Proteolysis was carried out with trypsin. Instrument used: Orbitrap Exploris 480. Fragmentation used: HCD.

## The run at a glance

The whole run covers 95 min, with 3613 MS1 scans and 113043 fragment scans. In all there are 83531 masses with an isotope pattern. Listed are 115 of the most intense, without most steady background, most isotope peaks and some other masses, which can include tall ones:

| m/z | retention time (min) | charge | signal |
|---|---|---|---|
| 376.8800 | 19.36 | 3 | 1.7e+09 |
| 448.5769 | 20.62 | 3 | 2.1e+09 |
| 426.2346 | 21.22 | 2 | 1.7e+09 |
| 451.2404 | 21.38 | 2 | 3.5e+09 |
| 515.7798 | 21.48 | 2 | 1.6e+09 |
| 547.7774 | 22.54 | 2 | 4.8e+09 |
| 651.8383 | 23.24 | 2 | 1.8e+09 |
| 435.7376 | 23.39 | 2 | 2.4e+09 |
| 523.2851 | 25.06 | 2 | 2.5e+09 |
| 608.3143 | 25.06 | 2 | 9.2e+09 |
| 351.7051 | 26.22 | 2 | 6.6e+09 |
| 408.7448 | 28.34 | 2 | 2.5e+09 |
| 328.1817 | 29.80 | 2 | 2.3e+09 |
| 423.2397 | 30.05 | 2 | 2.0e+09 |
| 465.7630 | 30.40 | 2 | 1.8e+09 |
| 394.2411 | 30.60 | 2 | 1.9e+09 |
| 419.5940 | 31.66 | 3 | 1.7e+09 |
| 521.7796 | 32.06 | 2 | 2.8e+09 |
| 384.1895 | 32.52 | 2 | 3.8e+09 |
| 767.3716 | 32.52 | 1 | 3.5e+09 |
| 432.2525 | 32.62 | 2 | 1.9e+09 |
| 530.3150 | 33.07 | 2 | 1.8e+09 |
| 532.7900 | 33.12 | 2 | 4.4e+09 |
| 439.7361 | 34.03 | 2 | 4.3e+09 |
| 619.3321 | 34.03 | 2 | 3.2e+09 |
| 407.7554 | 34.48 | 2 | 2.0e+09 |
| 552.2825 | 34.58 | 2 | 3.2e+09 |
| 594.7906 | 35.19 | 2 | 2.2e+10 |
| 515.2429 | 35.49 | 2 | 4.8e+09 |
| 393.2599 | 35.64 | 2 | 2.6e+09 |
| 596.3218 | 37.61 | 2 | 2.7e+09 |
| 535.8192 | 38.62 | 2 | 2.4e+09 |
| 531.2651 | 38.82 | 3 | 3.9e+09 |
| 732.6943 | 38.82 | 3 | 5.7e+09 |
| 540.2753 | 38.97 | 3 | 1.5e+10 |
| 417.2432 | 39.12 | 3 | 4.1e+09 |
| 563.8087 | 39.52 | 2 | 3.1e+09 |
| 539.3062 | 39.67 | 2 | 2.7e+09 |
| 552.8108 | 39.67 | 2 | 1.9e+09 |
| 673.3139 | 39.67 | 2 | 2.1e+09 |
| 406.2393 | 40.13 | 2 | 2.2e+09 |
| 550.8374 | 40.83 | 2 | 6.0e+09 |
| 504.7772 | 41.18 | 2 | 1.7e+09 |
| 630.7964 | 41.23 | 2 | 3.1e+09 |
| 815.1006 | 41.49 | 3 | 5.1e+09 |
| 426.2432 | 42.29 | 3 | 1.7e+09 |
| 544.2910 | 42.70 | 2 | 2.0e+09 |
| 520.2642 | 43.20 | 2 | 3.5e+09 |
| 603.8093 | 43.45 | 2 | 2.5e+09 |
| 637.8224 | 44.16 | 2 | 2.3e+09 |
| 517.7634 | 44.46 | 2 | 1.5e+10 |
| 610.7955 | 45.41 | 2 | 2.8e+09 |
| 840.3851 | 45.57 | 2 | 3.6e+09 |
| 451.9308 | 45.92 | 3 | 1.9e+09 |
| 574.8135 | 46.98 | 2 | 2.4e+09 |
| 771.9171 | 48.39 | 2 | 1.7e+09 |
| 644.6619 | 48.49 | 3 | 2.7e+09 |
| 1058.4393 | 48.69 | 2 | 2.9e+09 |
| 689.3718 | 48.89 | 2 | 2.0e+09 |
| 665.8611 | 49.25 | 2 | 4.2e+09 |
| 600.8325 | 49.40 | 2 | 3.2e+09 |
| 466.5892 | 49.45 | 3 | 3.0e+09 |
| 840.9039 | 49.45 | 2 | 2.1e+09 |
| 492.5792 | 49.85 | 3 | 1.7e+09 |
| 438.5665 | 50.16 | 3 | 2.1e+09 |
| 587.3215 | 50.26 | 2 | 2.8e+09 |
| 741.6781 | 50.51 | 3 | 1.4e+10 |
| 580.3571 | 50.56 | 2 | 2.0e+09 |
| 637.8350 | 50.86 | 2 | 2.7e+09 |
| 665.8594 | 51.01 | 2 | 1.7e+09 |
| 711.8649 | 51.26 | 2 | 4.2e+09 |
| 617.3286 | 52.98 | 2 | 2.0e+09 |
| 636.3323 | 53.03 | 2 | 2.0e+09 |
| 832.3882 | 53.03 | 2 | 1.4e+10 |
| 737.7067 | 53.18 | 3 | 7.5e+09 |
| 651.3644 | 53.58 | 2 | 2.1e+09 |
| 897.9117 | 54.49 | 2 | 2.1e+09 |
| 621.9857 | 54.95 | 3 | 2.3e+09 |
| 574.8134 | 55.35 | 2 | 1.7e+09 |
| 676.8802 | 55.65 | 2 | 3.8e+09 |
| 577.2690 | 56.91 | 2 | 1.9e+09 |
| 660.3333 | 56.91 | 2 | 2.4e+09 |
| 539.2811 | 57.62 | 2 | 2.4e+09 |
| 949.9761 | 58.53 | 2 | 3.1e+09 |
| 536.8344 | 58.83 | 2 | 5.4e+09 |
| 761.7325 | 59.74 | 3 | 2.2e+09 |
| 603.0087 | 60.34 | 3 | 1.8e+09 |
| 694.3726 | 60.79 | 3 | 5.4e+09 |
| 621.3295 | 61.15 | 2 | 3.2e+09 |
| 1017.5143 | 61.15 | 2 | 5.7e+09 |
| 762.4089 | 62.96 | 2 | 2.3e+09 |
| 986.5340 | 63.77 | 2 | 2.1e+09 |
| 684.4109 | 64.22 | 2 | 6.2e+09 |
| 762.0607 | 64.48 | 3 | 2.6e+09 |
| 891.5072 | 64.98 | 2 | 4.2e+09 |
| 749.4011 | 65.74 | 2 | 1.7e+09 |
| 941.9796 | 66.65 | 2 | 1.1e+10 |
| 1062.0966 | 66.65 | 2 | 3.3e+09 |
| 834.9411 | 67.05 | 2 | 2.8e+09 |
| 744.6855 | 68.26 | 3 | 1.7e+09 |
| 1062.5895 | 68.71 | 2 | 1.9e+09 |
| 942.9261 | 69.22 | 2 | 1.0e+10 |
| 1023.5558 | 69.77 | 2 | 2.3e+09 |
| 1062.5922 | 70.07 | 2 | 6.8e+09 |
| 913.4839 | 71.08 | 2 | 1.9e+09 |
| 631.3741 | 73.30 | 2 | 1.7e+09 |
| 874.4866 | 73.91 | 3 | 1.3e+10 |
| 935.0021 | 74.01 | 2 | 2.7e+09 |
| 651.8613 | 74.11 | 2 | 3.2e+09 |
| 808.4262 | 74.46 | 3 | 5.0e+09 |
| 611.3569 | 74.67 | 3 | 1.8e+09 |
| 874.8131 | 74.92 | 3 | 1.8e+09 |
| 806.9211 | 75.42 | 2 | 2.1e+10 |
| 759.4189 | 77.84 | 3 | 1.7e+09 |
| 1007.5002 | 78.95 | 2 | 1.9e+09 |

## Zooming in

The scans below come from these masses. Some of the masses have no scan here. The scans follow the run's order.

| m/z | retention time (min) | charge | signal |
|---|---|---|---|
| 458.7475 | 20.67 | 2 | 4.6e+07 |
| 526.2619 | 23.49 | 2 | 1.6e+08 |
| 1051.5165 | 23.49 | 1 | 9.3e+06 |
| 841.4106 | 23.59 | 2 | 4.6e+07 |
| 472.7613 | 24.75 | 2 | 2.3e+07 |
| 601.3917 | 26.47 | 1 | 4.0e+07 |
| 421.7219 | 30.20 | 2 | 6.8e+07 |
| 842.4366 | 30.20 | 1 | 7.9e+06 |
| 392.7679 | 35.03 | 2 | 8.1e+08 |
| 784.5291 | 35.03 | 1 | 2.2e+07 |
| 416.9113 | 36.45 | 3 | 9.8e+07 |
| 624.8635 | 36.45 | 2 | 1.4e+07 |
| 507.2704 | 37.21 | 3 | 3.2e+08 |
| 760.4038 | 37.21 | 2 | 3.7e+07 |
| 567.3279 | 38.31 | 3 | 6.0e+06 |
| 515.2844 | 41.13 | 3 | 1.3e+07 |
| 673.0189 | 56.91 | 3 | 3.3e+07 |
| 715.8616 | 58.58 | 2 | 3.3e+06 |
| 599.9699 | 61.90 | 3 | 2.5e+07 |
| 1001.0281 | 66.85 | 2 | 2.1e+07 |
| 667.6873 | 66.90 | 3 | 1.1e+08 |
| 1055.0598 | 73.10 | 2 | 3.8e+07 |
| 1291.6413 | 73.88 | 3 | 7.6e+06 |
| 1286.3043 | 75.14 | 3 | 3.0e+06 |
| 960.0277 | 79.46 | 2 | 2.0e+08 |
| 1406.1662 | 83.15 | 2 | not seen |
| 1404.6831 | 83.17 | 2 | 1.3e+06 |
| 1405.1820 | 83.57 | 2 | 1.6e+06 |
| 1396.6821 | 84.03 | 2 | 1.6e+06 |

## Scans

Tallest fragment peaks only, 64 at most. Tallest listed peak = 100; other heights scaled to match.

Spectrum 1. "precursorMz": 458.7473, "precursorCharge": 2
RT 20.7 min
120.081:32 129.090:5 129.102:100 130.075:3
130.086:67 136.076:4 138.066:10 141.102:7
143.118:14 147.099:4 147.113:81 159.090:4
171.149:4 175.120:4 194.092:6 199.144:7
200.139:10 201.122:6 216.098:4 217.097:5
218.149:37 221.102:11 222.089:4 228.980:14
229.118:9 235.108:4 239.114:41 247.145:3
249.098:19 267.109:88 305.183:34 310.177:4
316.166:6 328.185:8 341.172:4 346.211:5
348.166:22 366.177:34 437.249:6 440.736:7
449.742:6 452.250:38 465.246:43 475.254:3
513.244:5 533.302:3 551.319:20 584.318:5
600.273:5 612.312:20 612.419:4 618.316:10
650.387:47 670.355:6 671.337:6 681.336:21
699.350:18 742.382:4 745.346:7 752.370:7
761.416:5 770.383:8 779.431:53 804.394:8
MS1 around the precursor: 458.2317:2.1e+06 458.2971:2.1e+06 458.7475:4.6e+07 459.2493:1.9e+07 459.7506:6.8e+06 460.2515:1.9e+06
Best hit: HEVVFSAK (high, 99%)
Matched peaks: 147.113 = y1, 218.149 = y2, 305.183 = y3, 452.250 = y4, 551.319 = y5, 650.387 = y6, 779.431 = y7, 267.109 = b2, 366.177 = b3, 465.246 = b4, 612.312 = b5, 699.350 = b6, 770.383 = b7, 129.102 = y1-H2O, 130.086 = y1-NH3, 200.139 = y2-H2O, 201.122 = y2-NH3, 761.416 = y7-H2O, 249.098 = b2-H2O, 348.166 = b3-H2O, 681.336 = b6-H2O, 341.172 = b6-H2O 2+, 752.370 = b7-H2O, 239.114 = a2, 437.249 = a4, 584.318 = a5, 449.742 = parent-H2O 2+, 171.149 = VV-CO internal, 199.144 = VV internal, 217.097 = FS-H2O internal, 229.118 = EV internal, 235.108 = FS internal, 247.145 = VF internal, 310.177 = EVV-H2O internal, 328.185 = EVV internal, 346.211 = VVF internal, 475.254 = EVVF internal, 120.081 = immonium F

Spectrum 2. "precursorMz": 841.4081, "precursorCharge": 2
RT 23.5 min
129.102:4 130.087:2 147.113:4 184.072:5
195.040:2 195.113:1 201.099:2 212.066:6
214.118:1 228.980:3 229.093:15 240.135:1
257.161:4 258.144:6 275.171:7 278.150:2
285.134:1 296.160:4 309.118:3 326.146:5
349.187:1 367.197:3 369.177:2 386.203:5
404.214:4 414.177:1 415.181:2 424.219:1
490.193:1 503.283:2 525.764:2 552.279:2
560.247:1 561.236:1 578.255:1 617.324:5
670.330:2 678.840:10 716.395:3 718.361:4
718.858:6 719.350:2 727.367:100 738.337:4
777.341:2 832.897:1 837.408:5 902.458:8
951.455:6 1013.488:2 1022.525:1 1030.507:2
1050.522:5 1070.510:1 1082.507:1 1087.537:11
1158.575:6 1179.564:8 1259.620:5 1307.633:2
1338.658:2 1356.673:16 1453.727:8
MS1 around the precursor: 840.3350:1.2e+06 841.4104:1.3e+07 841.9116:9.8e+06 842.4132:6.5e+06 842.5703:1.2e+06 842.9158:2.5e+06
Best hit: NNPPTAGQGEVNVEQK (high, 99%)
Matched peaks: 147.113 = y1, 275.171 = y2, 404.214 = y3, 503.283 = y4, 617.324 = y5, 716.395 = y6, 902.458 = y8, 1030.507 = y9, 1087.537 = y10, 1158.575 = y11, 1259.620 = y12, 1356.673 = y13, 678.840 = y13 2+, 1453.727 = y14, 727.367 = y14 2+, 229.093 = b2, 326.146 = b3, 129.102 = y1-H2O, 130.087 = y1-NH3, 257.161 = y2-H2O, 258.144 = y2-NH3, 386.203 = y3-H2O, 1013.488 = y9-NH3, 1070.510 = y10-NH3, 1338.658 = y13-H2O, 670.330 = y13-NH3 2+, 718.361 = y14-H2O 2+, 718.858 = y14-NH3 2+, 212.066 = b2-NH3, 309.118 = b3-NH3, 578.255 = b6-NH3, 201.099 = a2, 832.897 = parent-NH3 2+, 195.113 = PP internal, 214.118 = VN internal, 278.150 = PPT-H2O internal, 296.160 = PPT internal, 367.197 = PPTA internal, 424.219 = PPTAG internal, 552.279 = PPTAGQ internal

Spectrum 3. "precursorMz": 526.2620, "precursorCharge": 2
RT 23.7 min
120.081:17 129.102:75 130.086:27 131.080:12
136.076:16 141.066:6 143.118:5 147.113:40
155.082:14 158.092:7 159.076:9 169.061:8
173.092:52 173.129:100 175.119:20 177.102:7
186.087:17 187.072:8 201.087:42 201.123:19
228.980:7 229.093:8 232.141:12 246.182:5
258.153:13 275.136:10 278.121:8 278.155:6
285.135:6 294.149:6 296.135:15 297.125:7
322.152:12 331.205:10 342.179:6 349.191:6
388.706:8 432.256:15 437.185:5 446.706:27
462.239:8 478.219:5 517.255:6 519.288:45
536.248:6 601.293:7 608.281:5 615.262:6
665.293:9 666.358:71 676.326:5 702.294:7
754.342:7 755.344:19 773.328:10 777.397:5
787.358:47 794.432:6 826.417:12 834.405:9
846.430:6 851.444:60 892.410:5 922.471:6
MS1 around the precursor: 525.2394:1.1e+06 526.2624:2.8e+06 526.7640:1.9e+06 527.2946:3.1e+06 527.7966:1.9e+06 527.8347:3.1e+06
Best hit: AEGQFSTVGR (high, 99%)
Matched peaks: 175.119 = y1, 232.141 = y2, 331.205 = y3, 432.256 = y4, 519.288 = y5, 666.358 = y6, 851.444 = y8, 201.087 = b2, 158.092 = y1-NH3, 388.706 = y7-H2O 2+, 834.405 = y8-NH3, 173.092 = a2, 517.255 = parent-H2O 2+, 120.081 = immonium F

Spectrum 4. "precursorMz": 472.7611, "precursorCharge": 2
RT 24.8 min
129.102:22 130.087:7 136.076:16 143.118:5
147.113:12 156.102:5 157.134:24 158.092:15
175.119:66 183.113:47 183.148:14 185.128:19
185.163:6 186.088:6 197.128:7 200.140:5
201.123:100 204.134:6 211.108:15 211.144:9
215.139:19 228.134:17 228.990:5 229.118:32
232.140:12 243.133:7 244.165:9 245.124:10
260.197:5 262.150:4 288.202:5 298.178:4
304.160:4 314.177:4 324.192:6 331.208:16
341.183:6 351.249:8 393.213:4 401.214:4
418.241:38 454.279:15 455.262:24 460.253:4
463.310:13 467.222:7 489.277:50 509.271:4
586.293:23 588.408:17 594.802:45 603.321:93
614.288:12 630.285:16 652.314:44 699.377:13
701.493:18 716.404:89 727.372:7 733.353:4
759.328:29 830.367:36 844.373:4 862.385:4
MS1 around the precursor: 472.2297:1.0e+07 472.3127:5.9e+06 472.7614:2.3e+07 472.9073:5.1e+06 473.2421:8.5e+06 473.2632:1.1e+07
Best hit: EVLNASGVR (high, 99%)
Matched peaks: 175.119 = y1, 331.208 = y3, 418.241 = y4, 489.277 = y5, 603.321 = y6, 716.404 = y7, 229.118 = b2, 158.092 = y1-NH3, 401.214 = y4-NH3, 586.293 = y6-NH3, 699.377 = y7-NH3, 211.108 = b2-H2O, 324.192 = b3-H2O, 509.271 = b5-H2O, 201.123 = a2, 186.088 = NA internal, 200.140 = LN-CO internal, 228.134 = LN internal

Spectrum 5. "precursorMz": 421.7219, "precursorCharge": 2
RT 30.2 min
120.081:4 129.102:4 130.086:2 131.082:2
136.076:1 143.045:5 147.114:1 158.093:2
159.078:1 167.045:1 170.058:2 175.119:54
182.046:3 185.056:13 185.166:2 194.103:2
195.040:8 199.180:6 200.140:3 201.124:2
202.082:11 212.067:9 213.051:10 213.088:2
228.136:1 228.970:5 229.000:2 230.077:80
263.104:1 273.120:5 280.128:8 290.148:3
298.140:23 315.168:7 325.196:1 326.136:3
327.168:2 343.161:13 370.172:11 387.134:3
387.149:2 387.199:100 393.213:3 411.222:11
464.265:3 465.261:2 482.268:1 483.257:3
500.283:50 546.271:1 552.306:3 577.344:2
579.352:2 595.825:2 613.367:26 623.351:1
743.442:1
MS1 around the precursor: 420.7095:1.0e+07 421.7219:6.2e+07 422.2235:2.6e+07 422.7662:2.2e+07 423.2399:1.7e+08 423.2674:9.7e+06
Best hit: DNIIPDR (fairly high, 95%)
Matched peaks: 175.119 = y1, 290.148 = y2, 387.199 = y3, 500.283 = y4, 613.367 = y5, 230.077 = b2, 343.161 = b3, 158.093 = y1-NH3, 273.120 = y2-NH3, 370.172 = y3-NH3, 482.268 = y4-H2O, 483.257 = y4-NH3, 212.067 = b2-H2O, 213.051 = b2-NH3, 326.136 = b3-NH3, 202.082 = a2, 315.168 = a3, 200.140 = NI-CO internal, 213.088 = PD internal, 228.136 = NI internal

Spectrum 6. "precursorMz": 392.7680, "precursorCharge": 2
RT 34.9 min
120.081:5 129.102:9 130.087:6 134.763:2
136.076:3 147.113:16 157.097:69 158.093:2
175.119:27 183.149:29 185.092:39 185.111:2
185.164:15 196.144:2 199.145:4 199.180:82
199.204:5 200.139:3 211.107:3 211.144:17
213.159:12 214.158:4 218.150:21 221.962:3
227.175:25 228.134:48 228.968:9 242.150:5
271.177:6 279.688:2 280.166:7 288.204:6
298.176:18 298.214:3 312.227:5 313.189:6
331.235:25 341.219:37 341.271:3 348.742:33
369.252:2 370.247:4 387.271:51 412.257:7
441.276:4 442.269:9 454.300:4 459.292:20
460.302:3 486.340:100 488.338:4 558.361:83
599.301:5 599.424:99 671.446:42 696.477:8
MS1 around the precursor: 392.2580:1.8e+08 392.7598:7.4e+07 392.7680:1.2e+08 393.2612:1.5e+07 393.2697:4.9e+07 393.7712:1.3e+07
Best hit: LLVQIAK (high, 99%)
Matched peaks: 147.113 = y1, 218.150 = y2, 331.235 = y3, 459.292 = y4, 558.361 = y5, 279.688 = y5 2+, 671.446 = y6, 227.175 = b2, 454.300 = b4, 129.102 = y1-H2O, 130.087 = y1-NH3, 200.139 = y2-H2O, 442.269 = y4-NH3, 199.180 = a2, 313.189 = QIA internal, 341.219 = LVQ internal, 412.257 = VQIA internal

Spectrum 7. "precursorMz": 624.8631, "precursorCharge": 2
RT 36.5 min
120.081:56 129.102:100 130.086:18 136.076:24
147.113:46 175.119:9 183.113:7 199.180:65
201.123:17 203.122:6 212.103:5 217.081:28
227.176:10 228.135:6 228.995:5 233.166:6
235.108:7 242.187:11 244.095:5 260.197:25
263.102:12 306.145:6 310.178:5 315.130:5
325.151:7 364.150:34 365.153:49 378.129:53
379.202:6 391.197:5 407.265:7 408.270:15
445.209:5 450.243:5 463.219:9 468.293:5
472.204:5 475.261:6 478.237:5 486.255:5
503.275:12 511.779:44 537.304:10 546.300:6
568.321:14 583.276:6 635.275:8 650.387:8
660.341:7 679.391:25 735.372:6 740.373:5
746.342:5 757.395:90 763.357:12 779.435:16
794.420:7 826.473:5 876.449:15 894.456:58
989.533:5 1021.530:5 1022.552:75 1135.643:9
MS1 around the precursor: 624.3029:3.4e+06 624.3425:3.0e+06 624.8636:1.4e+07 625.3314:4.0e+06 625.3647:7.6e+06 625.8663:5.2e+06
Best hit: IKDIIENYLK (fairly high, 85%) or IKIDIENYLK (very low, 10%)
Matched peaks (best match): 147.113 = y1, 260.197 = y2, 537.304 = y4, 779.435 = y6, 1135.643 = y9, 568.321 = y9 2+, 242.187 = b2, 826.473 = b7, 989.533 = b8, 129.102 = y1-H2O, 130.086 = y1-NH3, 136.076 = immonium Y

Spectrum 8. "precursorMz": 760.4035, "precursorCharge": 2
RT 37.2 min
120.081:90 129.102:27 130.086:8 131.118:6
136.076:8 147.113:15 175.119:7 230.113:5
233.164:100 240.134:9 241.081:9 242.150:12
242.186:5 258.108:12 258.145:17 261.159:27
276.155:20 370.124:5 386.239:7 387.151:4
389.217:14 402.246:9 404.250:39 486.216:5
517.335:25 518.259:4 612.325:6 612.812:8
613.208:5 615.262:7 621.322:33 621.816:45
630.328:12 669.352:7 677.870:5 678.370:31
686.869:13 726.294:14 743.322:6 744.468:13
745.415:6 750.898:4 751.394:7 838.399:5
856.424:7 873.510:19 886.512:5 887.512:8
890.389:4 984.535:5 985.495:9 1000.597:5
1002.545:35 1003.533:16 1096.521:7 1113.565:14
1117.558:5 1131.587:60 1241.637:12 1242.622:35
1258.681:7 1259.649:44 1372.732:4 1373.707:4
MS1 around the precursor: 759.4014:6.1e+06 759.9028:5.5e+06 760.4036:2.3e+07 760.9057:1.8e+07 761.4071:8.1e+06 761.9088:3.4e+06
Best hit: FLQEEENIIKEK (high, 99%)
Matched peaks: 147.113 = y1, 276.155 = y2, 404.250 = y3, 517.335 = y4, 744.468 = y6, 873.510 = y7, 1002.545 = y8, 1131.587 = y9, 1259.649 = y10, 630.328 = y10 2+, 1372.732 = y11, 686.869 = y11 2+, 261.159 = b2, 389.217 = b3, 518.259 = b4, 890.389 = b7, 1373.707 = b11, 129.102 = y1-H2O, 130.086 = y1-NH3, 258.145 = y2-H2O, 386.239 = y3-H2O, 984.535 = y8-H2O, 1241.637 = y10-H2O, 1242.622 = y10-NH3, 621.322 = y10-H2O 2+, 621.816 = y10-NH3 2+, 677.870 = y11-H2O 2+, 233.164 = a2, 751.394 = parent-H2O 2+, 230.113 = QE-CO internal, 242.150 = LQ internal, 242.186 = IK internal, 258.108 = QE internal, 387.151 = QEE internal, 486.216 = EENI internal, 120.081 = immonium F

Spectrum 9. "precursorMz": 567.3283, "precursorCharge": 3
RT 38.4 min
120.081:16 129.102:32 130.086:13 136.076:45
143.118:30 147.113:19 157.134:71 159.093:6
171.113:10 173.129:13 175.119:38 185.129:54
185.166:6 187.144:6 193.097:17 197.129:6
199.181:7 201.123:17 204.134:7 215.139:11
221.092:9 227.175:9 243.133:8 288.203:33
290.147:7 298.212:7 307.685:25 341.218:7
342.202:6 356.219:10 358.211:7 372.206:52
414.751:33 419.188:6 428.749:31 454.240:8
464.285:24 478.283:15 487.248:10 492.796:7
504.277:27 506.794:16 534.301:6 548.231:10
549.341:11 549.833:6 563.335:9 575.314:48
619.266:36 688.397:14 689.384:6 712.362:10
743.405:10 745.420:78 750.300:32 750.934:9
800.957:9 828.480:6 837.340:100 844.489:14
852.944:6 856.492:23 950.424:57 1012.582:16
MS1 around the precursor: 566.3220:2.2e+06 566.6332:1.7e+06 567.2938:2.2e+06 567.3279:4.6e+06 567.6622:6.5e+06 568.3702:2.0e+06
Best hit: VTK(+14.02)RDELVGLASEIR (low, 45%) or VTKRD(+14.02)ELVGLASEIR (very low, 30%) or VTKR(+14.02)DELVGLASEIR (very low, 10%) or something unlisted (very low, 15%)
Matched peaks (best match): 175.119 = y1, 288.203 = y2, 504.277 = y4, 575.314 = y5, 688.397 = y6, 745.420 = y7, 844.489 = y8, 800.957 = y14 2+, 534.301 = y14 3+, 201.123 = b2, 307.685 = b5 2+, 743.405 = b6, 372.206 = b6 2+, 856.492 = b7, 428.749 = b7 2+, 478.283 = b8 2+, 1012.582 = b9, 506.794 = b9 2+, 563.335 = b10 2+, 487.248 = y4-NH3, 173.129 = a2, 341.218 = VGLA internal, 342.202 = ELV internal

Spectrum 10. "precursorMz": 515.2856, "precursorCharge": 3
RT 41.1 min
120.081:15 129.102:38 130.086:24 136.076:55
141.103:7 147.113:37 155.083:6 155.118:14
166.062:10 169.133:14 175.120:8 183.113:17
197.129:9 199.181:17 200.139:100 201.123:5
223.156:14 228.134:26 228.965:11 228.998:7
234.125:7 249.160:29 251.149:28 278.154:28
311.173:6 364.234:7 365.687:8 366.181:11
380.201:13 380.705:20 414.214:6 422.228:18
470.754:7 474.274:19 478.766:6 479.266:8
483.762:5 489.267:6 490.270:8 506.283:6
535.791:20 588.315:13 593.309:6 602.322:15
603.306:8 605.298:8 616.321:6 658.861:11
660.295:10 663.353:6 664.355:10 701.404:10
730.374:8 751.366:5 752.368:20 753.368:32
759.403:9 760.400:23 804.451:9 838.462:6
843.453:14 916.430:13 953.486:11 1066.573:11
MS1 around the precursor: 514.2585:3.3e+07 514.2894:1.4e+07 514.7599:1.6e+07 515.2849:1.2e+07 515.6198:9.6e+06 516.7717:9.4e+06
Best hit: NILHIDHLNPVMK (high, 99%)
Matched peaks: 147.113 = y1, 278.154 = y2, 474.274 = y4, 588.315 = y5, 701.404 = y6, 838.462 = y7, 953.486 = y8, 1066.573 = y9, 602.322 = y10 2+, 658.861 = y11 2+, 228.134 = b2, 843.453 = b7, 422.228 = b7 2+, 478.766 = b8 2+, 535.791 = b9 2+, 129.102 = y1-H2O, 130.086 = y1-NH3, 593.309 = y10-H2O 2+, 200.139 = a2, 311.173 = NPV internal, 364.234 = ILH internal, 366.181 = HID internal

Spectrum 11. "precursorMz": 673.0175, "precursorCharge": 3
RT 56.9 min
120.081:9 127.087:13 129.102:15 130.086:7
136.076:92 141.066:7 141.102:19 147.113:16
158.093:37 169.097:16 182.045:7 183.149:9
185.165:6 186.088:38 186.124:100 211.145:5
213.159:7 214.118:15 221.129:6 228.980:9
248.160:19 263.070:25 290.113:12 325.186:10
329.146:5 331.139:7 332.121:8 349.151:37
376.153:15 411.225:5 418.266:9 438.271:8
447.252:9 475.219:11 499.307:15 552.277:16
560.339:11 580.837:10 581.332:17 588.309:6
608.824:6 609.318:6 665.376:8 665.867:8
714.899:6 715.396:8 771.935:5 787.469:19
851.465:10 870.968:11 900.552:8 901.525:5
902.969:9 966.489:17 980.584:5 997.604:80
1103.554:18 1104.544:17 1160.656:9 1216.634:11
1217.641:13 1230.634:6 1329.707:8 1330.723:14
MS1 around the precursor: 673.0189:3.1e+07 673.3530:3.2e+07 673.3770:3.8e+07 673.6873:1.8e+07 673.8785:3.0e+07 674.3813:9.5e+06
Best hit: NVDM(+15.99)LVILHDNGVYGLTK (high, 99%)
Matched peaks: 147.113 = y1, 248.160 = y2, 418.266 = y4, 581.332 = y5, 851.465 = y8, 966.489 = y9, 1103.554 = y10, 552.277 = y10 2+, 1216.634 = y11, 608.824 = y11 2+, 1329.707 = y12, 714.899 = y13 2+, 214.118 = b2, 329.146 = b3, 129.102 = y1-H2O, 130.086 = y1-NH3, 186.124 = a2, 376.153 = DM(+15.99)L internal, 475.219 = VDM(+15.99)L internal, 136.076 = immonium Y, 715.396 = y13 2+ iso1, 1217.641 = y11 iso1

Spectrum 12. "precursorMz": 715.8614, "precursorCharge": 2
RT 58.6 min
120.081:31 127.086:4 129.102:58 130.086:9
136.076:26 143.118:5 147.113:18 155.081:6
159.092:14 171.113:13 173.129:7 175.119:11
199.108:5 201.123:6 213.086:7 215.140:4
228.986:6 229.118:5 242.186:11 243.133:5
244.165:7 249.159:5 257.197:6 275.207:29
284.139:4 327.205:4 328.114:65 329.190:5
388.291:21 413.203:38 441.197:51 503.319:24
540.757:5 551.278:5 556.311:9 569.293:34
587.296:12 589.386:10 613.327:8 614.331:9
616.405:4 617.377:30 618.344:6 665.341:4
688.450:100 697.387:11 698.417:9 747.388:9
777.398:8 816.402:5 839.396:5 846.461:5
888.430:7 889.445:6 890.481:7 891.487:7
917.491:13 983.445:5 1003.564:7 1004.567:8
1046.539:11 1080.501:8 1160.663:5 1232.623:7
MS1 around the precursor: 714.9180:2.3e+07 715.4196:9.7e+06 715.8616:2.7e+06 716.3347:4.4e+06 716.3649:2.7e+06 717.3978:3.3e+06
Best hit: TPWEAVTQELEK (fairly high, 90%)
Matched peaks: 147.113 = y1, 747.388 = y6, 846.461 = y7, 917.491 = y8, 1046.539 = y9, 1232.623 = y10, 665.341 = y11 2+, 199.108 = b2, 129.102 = y1-H2O, 130.086 = y1-NH3, 171.113 = a2, 159.092 = immonium W

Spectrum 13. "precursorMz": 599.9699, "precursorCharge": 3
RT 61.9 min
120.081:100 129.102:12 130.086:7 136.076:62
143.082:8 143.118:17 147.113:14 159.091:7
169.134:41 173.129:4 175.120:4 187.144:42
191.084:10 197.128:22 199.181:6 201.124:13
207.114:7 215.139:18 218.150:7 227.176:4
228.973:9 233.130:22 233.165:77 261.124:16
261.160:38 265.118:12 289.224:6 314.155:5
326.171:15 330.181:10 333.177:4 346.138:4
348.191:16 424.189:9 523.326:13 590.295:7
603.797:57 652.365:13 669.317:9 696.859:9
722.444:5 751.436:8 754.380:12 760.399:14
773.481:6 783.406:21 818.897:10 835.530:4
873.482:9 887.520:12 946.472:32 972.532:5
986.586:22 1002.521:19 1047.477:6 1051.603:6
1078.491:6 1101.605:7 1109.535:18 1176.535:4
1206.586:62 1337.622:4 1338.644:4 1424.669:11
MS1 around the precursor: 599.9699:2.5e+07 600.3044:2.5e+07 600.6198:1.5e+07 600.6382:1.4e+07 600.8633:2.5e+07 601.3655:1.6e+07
Best hit: IFLSMPYYMESFK(+14.02)K (fairly high, 90%)
Matched peaks: 147.113 = y1, 289.224 = y2, 523.326 = y4, 652.365 = y5, 783.406 = y6, 946.472 = y7, 1109.535 = y8, 1206.586 = y9, 603.797 = y9 2+, 1337.622 = y10, 669.317 = y10 2+, 1424.669 = y11, 261.160 = b2, 129.102 = y1-H2O, 130.086 = y1-NH3, 233.165 = a2, 173.129 = LS-CO internal, 201.124 = LS internal, 233.130 = PY-CO internal, 261.124 = PY internal, 330.181 = FLS-H2O internal, 348.191 = FLS internal, 424.189 = PYY internal, 120.081 = immonium F, 136.076 = immonium Y

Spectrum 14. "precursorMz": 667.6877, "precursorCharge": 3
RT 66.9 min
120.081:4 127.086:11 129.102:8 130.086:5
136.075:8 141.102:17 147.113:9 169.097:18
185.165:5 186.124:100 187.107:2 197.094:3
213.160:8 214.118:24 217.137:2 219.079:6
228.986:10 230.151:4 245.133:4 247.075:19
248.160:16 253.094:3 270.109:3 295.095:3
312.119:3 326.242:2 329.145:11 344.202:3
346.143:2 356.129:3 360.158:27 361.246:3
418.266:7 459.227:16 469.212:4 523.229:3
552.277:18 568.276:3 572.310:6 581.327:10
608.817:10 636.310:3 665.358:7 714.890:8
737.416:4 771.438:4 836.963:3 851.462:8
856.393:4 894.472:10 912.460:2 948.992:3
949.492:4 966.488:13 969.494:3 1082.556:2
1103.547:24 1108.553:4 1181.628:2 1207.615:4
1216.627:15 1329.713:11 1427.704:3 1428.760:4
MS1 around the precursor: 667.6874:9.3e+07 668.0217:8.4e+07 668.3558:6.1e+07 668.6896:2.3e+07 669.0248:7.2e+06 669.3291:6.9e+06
Compared with scan 11, this peptide measures about 15.99 Da lighter. Recurring here: that scan's y8, y9, y10, y10 2+, y11, y11 2+, y12 and y13 2+.
Best hit: NVDMLVILHDNGVYGLTK (high, 99%)
Matched peaks: 147.113 = y1, 248.160 = y2, 361.246 = y3, 418.266 = y4, 581.327 = y5, 737.416 = y7, 851.462 = y8, 966.488 = y9, 1103.547 = y10, 552.277 = y10 2+, 1216.627 = y11, 608.817 = y11 2+, 1329.713 = y12, 665.358 = y12 2+, 714.890 = y13 2+, 771.438 = y14 2+, 836.963 = y15 2+, 894.472 = y16 2+, 214.118 = b2, 329.145 = b3, 129.102 = y1-H2O, 130.086 = y1-NH3, 230.151 = y2-H2O, 197.094 = b2-NH3, 312.119 = b3-NH3, 186.124 = a2, 185.165 = LV-CO internal, 213.160 = LV internal, 217.137 = ML-CO internal, 219.079 = DM-CO internal, 245.133 = ML internal, 247.075 = DM internal, 253.094 = HD internal, 326.242 = LVI internal, 344.202 = MLV internal, 346.143 = VDM internal, 360.158 = DML internal, 459.227 = VDML internal, 136.075 = immonium Y

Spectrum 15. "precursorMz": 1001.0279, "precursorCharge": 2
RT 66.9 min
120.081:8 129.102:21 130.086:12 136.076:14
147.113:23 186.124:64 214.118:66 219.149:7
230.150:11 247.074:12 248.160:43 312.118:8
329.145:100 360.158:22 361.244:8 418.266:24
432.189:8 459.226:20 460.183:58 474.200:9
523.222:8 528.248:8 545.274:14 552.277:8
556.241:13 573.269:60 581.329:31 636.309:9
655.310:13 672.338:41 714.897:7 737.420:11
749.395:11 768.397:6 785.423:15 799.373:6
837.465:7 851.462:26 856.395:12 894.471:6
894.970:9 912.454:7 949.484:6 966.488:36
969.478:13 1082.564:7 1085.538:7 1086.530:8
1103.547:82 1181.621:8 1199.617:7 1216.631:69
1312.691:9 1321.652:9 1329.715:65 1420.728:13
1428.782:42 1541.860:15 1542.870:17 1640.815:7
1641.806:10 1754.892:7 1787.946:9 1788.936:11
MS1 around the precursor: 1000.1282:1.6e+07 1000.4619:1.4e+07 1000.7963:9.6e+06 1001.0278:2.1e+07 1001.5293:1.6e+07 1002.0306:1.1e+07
Same neutral mass as scan 14, in a different charge state and at about the same time. The peaks in common include that scan's y8, y9, y10, y10 2+, y11, y12, y13 2+ and y16 2+.
Best hit: NVDMLVILHDNGVYGLTK (high, 99%)
Matched peaks: 147.113 = y1, 248.160 = y2, 361.244 = y3, 418.266 = y4, 581.329 = y5, 737.420 = y7, 851.462 = y8, 966.488 = y9, 1103.547 = y10, 552.277 = y10 2+, 1216.631 = y11, 1329.715 = y12, 1428.782 = y13, 714.897 = y13 2+, 1541.860 = y14, 1787.946 = y16, 894.471 = y16 2+, 214.118 = b2, 329.145 = b3, 460.183 = b4, 573.269 = b5, 672.338 = b6, 785.423 = b7, 1321.652 = b12, 1420.728 = b13, 1640.815 = b15, 129.102 = y1-H2O, 130.086 = y1-NH3, 230.150 = y2-H2O, 1085.538 = y10-H2O, 1086.530 = y10-NH3, 1312.691 = y12-NH3, 312.118 = b3-NH3, 556.241 = b5-NH3, 655.310 = b6-NH3, 768.397 = b7-NH3, 186.124 = a2, 432.189 = a4, 545.274 = a5, 247.074 = DM internal, 360.158 = DML internal, 459.226 = VDML internal, 136.076 = immonium Y, 894.970 = y16 2+ iso1, 1542.870 = y14 iso1, 1641.806 = b15 iso1, 1788.936 = y16 iso1

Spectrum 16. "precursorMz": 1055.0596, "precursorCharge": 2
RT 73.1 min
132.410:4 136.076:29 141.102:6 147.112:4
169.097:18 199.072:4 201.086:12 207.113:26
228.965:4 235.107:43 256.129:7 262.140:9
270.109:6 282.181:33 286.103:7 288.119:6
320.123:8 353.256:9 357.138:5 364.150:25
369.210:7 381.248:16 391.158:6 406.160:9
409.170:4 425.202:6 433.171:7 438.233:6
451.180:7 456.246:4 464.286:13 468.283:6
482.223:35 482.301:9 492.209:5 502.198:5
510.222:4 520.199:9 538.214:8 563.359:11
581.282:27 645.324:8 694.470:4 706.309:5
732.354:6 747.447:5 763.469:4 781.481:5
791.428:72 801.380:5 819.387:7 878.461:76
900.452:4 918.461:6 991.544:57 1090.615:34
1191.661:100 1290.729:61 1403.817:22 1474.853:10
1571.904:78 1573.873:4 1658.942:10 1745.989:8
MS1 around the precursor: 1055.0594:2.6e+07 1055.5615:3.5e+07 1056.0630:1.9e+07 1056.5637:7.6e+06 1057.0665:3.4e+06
Best hit: YAESSPALVTVISPIVGYDK (high, 99%)
Matched peaks: 147.112 = y1, 262.140 = y2, 425.202 = y3, 482.223 = y4, 791.428 = y7, 878.461 = y8, 991.544 = y9, 1090.615 = y10, 1191.661 = y11, 1290.729 = y12, 1403.817 = y13, 1474.853 = y14, 1571.904 = y15, 1658.942 = y16, 235.107 = b2, 364.150 = b3, 451.180 = b4, 538.214 = b5, 706.309 = b7, 819.387 = b8, 918.461 = b9, 433.171 = b4-H2O, 520.199 = b5-H2O, 801.380 = b8-H2O, 900.452 = b9-H2O, 207.113 = a2, 510.222 = a5, 141.102 = PA-CO internal, 169.097 = PA internal, 201.086 = AE internal, 256.129 = SPA internal, 270.109 = AES-H2O internal, 282.181 = PAL internal, 288.119 = AES internal, 369.210 = SPAL internal, 381.248 = PALV internal, 645.324 = PIVGYD internal, 136.076 = immonium Y

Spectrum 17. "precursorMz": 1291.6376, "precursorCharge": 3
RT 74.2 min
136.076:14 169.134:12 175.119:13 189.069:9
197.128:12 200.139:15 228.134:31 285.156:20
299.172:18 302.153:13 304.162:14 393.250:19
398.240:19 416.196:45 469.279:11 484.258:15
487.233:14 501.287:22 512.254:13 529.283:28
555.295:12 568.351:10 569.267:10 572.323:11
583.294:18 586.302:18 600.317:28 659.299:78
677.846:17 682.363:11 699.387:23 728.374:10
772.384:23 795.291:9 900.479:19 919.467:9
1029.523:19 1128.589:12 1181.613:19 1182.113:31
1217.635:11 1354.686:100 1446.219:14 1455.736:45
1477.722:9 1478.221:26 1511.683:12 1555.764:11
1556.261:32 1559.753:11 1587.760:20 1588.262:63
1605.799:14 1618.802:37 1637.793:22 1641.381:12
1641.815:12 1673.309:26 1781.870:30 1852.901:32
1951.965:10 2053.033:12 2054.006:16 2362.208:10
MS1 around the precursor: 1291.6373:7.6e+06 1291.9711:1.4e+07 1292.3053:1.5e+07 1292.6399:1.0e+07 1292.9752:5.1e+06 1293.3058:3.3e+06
Best hit: none found

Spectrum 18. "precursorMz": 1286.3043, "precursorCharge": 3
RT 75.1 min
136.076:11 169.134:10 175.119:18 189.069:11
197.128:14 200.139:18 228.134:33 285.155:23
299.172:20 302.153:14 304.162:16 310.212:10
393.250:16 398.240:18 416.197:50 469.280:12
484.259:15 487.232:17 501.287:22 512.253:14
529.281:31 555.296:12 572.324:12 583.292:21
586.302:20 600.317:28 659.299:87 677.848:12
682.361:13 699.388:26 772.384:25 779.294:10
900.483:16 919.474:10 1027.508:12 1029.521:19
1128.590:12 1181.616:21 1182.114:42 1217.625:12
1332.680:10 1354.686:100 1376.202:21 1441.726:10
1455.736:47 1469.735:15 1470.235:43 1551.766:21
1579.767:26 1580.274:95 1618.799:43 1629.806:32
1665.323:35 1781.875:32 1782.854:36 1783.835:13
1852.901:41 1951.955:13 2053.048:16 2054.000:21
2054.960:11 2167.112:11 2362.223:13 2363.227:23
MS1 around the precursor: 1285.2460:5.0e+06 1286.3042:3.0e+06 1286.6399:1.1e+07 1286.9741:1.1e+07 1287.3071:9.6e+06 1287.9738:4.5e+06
Best hit: unknown

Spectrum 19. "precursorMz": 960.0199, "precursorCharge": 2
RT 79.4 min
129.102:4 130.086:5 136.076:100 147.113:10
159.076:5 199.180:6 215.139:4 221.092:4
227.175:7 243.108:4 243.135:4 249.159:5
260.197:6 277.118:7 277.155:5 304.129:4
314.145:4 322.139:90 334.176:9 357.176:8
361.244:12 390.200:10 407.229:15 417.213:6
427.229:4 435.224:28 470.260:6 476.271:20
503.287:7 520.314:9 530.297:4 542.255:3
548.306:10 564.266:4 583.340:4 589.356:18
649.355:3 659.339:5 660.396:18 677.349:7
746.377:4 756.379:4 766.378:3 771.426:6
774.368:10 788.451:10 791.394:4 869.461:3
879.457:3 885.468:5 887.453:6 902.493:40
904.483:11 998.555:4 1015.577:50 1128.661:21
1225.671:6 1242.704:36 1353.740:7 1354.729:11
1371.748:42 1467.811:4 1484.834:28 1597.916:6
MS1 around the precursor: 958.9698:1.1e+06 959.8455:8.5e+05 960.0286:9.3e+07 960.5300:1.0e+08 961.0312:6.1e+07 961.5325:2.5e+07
Best hit: no reliable match

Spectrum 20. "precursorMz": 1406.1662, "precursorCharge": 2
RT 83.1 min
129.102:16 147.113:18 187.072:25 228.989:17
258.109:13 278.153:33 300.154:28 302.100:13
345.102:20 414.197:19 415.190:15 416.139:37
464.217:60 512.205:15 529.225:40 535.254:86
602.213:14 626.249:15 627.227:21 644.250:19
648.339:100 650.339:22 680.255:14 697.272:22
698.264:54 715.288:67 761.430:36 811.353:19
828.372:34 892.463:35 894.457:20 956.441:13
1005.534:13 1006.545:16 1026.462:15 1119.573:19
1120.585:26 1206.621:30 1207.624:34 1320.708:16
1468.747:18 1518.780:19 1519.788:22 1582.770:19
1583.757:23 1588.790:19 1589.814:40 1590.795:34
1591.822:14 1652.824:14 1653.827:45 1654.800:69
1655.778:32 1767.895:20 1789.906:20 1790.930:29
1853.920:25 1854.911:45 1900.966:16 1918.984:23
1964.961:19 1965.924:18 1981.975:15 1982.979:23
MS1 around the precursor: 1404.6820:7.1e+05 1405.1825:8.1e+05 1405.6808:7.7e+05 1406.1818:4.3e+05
Best hit: DALNDDAIQSIADM(+15.99)LSN(+0.98)LMIIAGEMK selected as M+2 (fairly high, 90%)
Matched peaks: 147.113 = y1, 278.153 = y2, 464.217 = y4, 535.254 = y5, 648.339 = y6, 761.430 = y7, 892.463 = y8, 1005.534 = y9, 1120.585 = y10, 1207.624 = y11, 1320.708 = y12, 1582.770 = y14, 1853.920 = y17, 1981.975 = y18, 187.072 = b2, 300.154 = b3, 414.197 = b4, 529.225 = b5, 644.250 = b6, 715.288 = b7, 828.372 = b8, 956.441 = b9, 129.102 = y1-H2O, 1789.906 = y17-CH4SO, 1964.961 = y18-NH3, 512.205 = b5-NH3, 626.249 = b6-H2O, 627.227 = b6-NH3, 697.272 = b7-H2O, 698.264 = b7-NH3, 811.353 = b8-NH3, 258.109 = AGE internal, 302.100 = DDA internal, 345.102 = NDD internal, 416.139 = NDDA internal, 1006.545 = y9 iso1, 1854.911 = y17 iso1, 1982.979 = y18 iso1

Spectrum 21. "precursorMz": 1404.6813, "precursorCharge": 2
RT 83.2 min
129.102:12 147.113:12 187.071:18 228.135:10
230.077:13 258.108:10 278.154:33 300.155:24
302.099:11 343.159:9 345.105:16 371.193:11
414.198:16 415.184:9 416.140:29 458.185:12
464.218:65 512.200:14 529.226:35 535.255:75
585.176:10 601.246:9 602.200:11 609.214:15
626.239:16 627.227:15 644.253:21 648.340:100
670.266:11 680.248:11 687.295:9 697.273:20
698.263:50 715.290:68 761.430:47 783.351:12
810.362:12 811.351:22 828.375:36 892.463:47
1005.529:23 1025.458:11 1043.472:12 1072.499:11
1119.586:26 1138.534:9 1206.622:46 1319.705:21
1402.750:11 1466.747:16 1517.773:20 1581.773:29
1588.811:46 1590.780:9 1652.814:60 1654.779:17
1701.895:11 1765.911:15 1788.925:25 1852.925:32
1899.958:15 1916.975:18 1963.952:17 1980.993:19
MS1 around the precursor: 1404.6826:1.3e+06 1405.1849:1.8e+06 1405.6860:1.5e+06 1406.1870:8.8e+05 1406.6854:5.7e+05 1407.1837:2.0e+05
Best hit: DALNDDAIQSIADM(+15.99)LSNLMIIAGEMK (high, 99%)
Matched peaks: 147.113 = y1, 278.154 = y2, 464.218 = y4, 535.255 = y5, 648.340 = y6, 761.430 = y7, 892.463 = y8, 1119.586 = y10, 1206.622 = y11, 1319.705 = y12, 1466.747 = y13, 1581.773 = y14, 1652.814 = y15, 1852.925 = y17, 1980.993 = y18, 187.071 = b2, 300.155 = b3, 414.198 = b4, 529.226 = b5, 644.253 = b6, 715.290 = b7, 828.375 = b8, 1043.472 = b10, 129.102 = y1-H2O, 1402.750 = y13-CH4SO, 1517.773 = y14-CH4SO, 1588.811 = y15-CH4SO, 1701.895 = y16-CH4SO, 1788.925 = y17-CH4SO, 1916.975 = y18-CH4SO, 1963.952 = y18-NH3, 512.200 = b5-NH3, 626.239 = b6-H2O, 627.227 = b6-NH3, 697.273 = b7-H2O, 698.263 = b7-NH3, 810.362 = b8-H2O, 811.351 = b8-NH3, 1025.458 = b10-H2O, 1138.534 = b11-H2O, 687.295 = a7, 228.135 = LN internal, 230.077 = ND internal, 258.108 = AGE internal, 302.099 = DDA internal, 343.159 = LND internal, 345.105 = NDD internal, 371.193 = IAGE internal, 415.184 = DDAI internal, 416.140 = NDDA internal, 458.185 = LNDD internal

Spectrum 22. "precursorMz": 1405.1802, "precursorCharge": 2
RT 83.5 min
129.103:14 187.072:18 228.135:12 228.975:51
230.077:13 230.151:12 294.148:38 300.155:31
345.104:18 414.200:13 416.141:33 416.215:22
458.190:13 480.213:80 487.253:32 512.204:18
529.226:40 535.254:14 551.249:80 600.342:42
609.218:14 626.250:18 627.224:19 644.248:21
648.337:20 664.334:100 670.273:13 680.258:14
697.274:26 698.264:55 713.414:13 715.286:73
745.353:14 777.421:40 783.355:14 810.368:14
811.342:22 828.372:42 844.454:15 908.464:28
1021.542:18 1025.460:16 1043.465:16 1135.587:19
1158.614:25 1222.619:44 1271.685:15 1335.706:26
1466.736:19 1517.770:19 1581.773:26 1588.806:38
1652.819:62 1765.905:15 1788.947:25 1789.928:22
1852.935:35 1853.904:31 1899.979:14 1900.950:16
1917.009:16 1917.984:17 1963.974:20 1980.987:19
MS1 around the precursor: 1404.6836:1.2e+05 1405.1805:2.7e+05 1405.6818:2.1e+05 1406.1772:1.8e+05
Best hit: DALNDDAIQSIADMLSNLMIIAGEM(+15.99)K selected as M+1 (high, 99%)
Matched peaks: 294.148 = y2, 480.213 = y4, 551.249 = y5, 664.334 = y6, 777.421 = y7, 908.464 = y8, 1021.542 = y9, 1135.587 = y10, 1222.619 = y11, 1335.706 = y12, 1466.736 = y13, 1581.773 = y14, 1652.819 = y15, 1765.905 = y16, 1852.935 = y17, 1980.987 = y18, 187.072 = b2, 300.155 = b3, 414.200 = b4, 529.226 = b5, 644.248 = b6, 715.286 = b7, 828.372 = b8, 1043.465 = b10, 129.103 = y1-H2O, 230.151 = y2-CH4SO, 416.215 = y4-CH4SO, 487.253 = y5-CH4SO, 1158.614 = y11-CH4SO, 1517.770 = y14-CH4SO, 1588.806 = y15-CH4SO, 1963.974 = y18-NH3, 512.204 = b5-NH3, 626.250 = b6-H2O, 627.224 = b6-NH3, 697.274 = b7-H2O, 698.264 = b7-NH3, 810.368 = b8-H2O, 811.342 = b8-NH3, 1025.460 = b10-H2O, 228.135 = LN internal, 230.077 = ND internal, 345.104 = NDD internal, 416.141 = NDDA internal, 458.190 = LNDD internal

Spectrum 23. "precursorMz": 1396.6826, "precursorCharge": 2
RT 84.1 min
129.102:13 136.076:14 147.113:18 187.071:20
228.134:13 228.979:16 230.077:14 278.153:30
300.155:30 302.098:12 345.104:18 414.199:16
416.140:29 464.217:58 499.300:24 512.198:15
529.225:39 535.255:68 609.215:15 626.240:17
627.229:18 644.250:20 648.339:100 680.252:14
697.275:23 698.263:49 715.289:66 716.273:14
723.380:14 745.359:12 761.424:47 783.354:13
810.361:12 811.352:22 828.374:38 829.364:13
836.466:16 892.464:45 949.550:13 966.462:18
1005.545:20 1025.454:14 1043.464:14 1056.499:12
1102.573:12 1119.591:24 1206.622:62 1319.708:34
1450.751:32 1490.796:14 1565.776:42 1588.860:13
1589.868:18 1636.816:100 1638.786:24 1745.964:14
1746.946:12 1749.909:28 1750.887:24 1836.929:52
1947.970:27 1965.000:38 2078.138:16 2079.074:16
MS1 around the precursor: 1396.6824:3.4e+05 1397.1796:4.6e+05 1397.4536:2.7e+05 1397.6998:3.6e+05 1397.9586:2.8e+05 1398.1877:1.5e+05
Relative to scan 21, this peptide measures about 16.00 Da lighter. Shared peaks include scan 21's y4, y5, y6, y7, y8, y10, y11 and y12. Moved by the same mass: scan 21's y13 to 1450.751, y14 to 1565.776, y15 to 1636.816, y17 to 1836.929, y18 to 1965.000.
Best hit: DALNDDAIQSIADMLSNLMIIAGEMK (high, 99%)
Matched peaks: 147.113 = y1, 278.153 = y2, 464.217 = y4, 535.255 = y5, 648.339 = y6, 761.424 = y7, 892.464 = y8, 1005.545 = y9, 1119.591 = y10, 1206.622 = y11, 1319.708 = y12, 1450.751 = y13, 1565.776 = y14, 1636.816 = y15, 1749.909 = y16, 1836.929 = y17, 1965.000 = y18, 187.071 = b2, 300.155 = b3, 414.199 = b4, 529.225 = b5, 644.250 = b6, 715.289 = b7, 828.374 = b8, 1043.464 = b10, 129.102 = y1-H2O, 1102.573 = y10-NH3, 1947.970 = y18-NH3, 512.198 = b5-NH3, 626.240 = b6-H2O, 627.229 = b6-NH3, 697.275 = b7-H2O, 698.263 = b7-NH3, 810.361 = b8-H2O, 811.352 = b8-NH3, 1025.454 = b10-H2O, 228.134 = LN internal, 230.077 = ND internal, 302.098 = DDA internal, 345.104 = NDD internal, 416.140 = NDDA internal

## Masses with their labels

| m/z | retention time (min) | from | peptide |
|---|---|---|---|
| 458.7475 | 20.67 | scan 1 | HEVVFSAK |
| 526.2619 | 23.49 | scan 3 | AEGQFSTVGR |
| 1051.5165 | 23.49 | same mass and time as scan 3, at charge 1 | AEGQFSTVGR |
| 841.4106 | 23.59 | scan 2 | NNPPTAGQGEVNVEQK |
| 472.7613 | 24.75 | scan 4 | EVLNASGVR |
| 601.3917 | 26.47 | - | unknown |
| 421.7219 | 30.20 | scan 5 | DNIIPDR |
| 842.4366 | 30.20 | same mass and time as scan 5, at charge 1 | DNIIPDR |
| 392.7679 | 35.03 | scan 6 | LLVQIAK |
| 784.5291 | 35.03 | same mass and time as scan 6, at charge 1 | LLVQIAK |
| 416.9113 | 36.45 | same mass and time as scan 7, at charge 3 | IKDIIENYLK |
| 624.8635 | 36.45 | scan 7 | IKDIIENYLK |
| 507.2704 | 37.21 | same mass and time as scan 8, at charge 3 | FLQEEENIIKEK |
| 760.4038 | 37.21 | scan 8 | FLQEEENIIKEK |
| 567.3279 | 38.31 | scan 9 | VTK(+14.02)RDELVGLASEIR (site uncertain) |
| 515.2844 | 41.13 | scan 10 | NILHIDHLNPVMK |
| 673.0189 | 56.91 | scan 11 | NVDM(+15.99)LVILHDNGVYGLTK |
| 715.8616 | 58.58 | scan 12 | TPWEAVTQELEK |
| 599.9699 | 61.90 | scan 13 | IFLSMPYYMESFK(+14.02)K |
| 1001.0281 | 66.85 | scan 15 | NVDMLVILHDNGVYGLTK |
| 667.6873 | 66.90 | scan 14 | NVDMLVILHDNGVYGLTK |
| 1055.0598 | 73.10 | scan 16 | YAESSPALVTVISPIVGYDK |
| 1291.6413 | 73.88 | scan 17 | unknown |
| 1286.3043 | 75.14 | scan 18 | unknown |
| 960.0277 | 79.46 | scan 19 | unknown |
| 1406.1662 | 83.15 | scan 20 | DALNDDAIQSIADM(+15.99)LSN(+0.98)LMIIAGEMK selected as M+2 |
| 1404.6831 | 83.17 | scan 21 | DALNDDAIQSIADM(+15.99)LSNLMIIAGEMK |
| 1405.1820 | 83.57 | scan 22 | DALNDDAIQSIADMLSNLMIIAGEM(+15.99)K selected as M+1 |
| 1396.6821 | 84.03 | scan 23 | DALNDDAIQSIADMLSNLMIIAGEMK |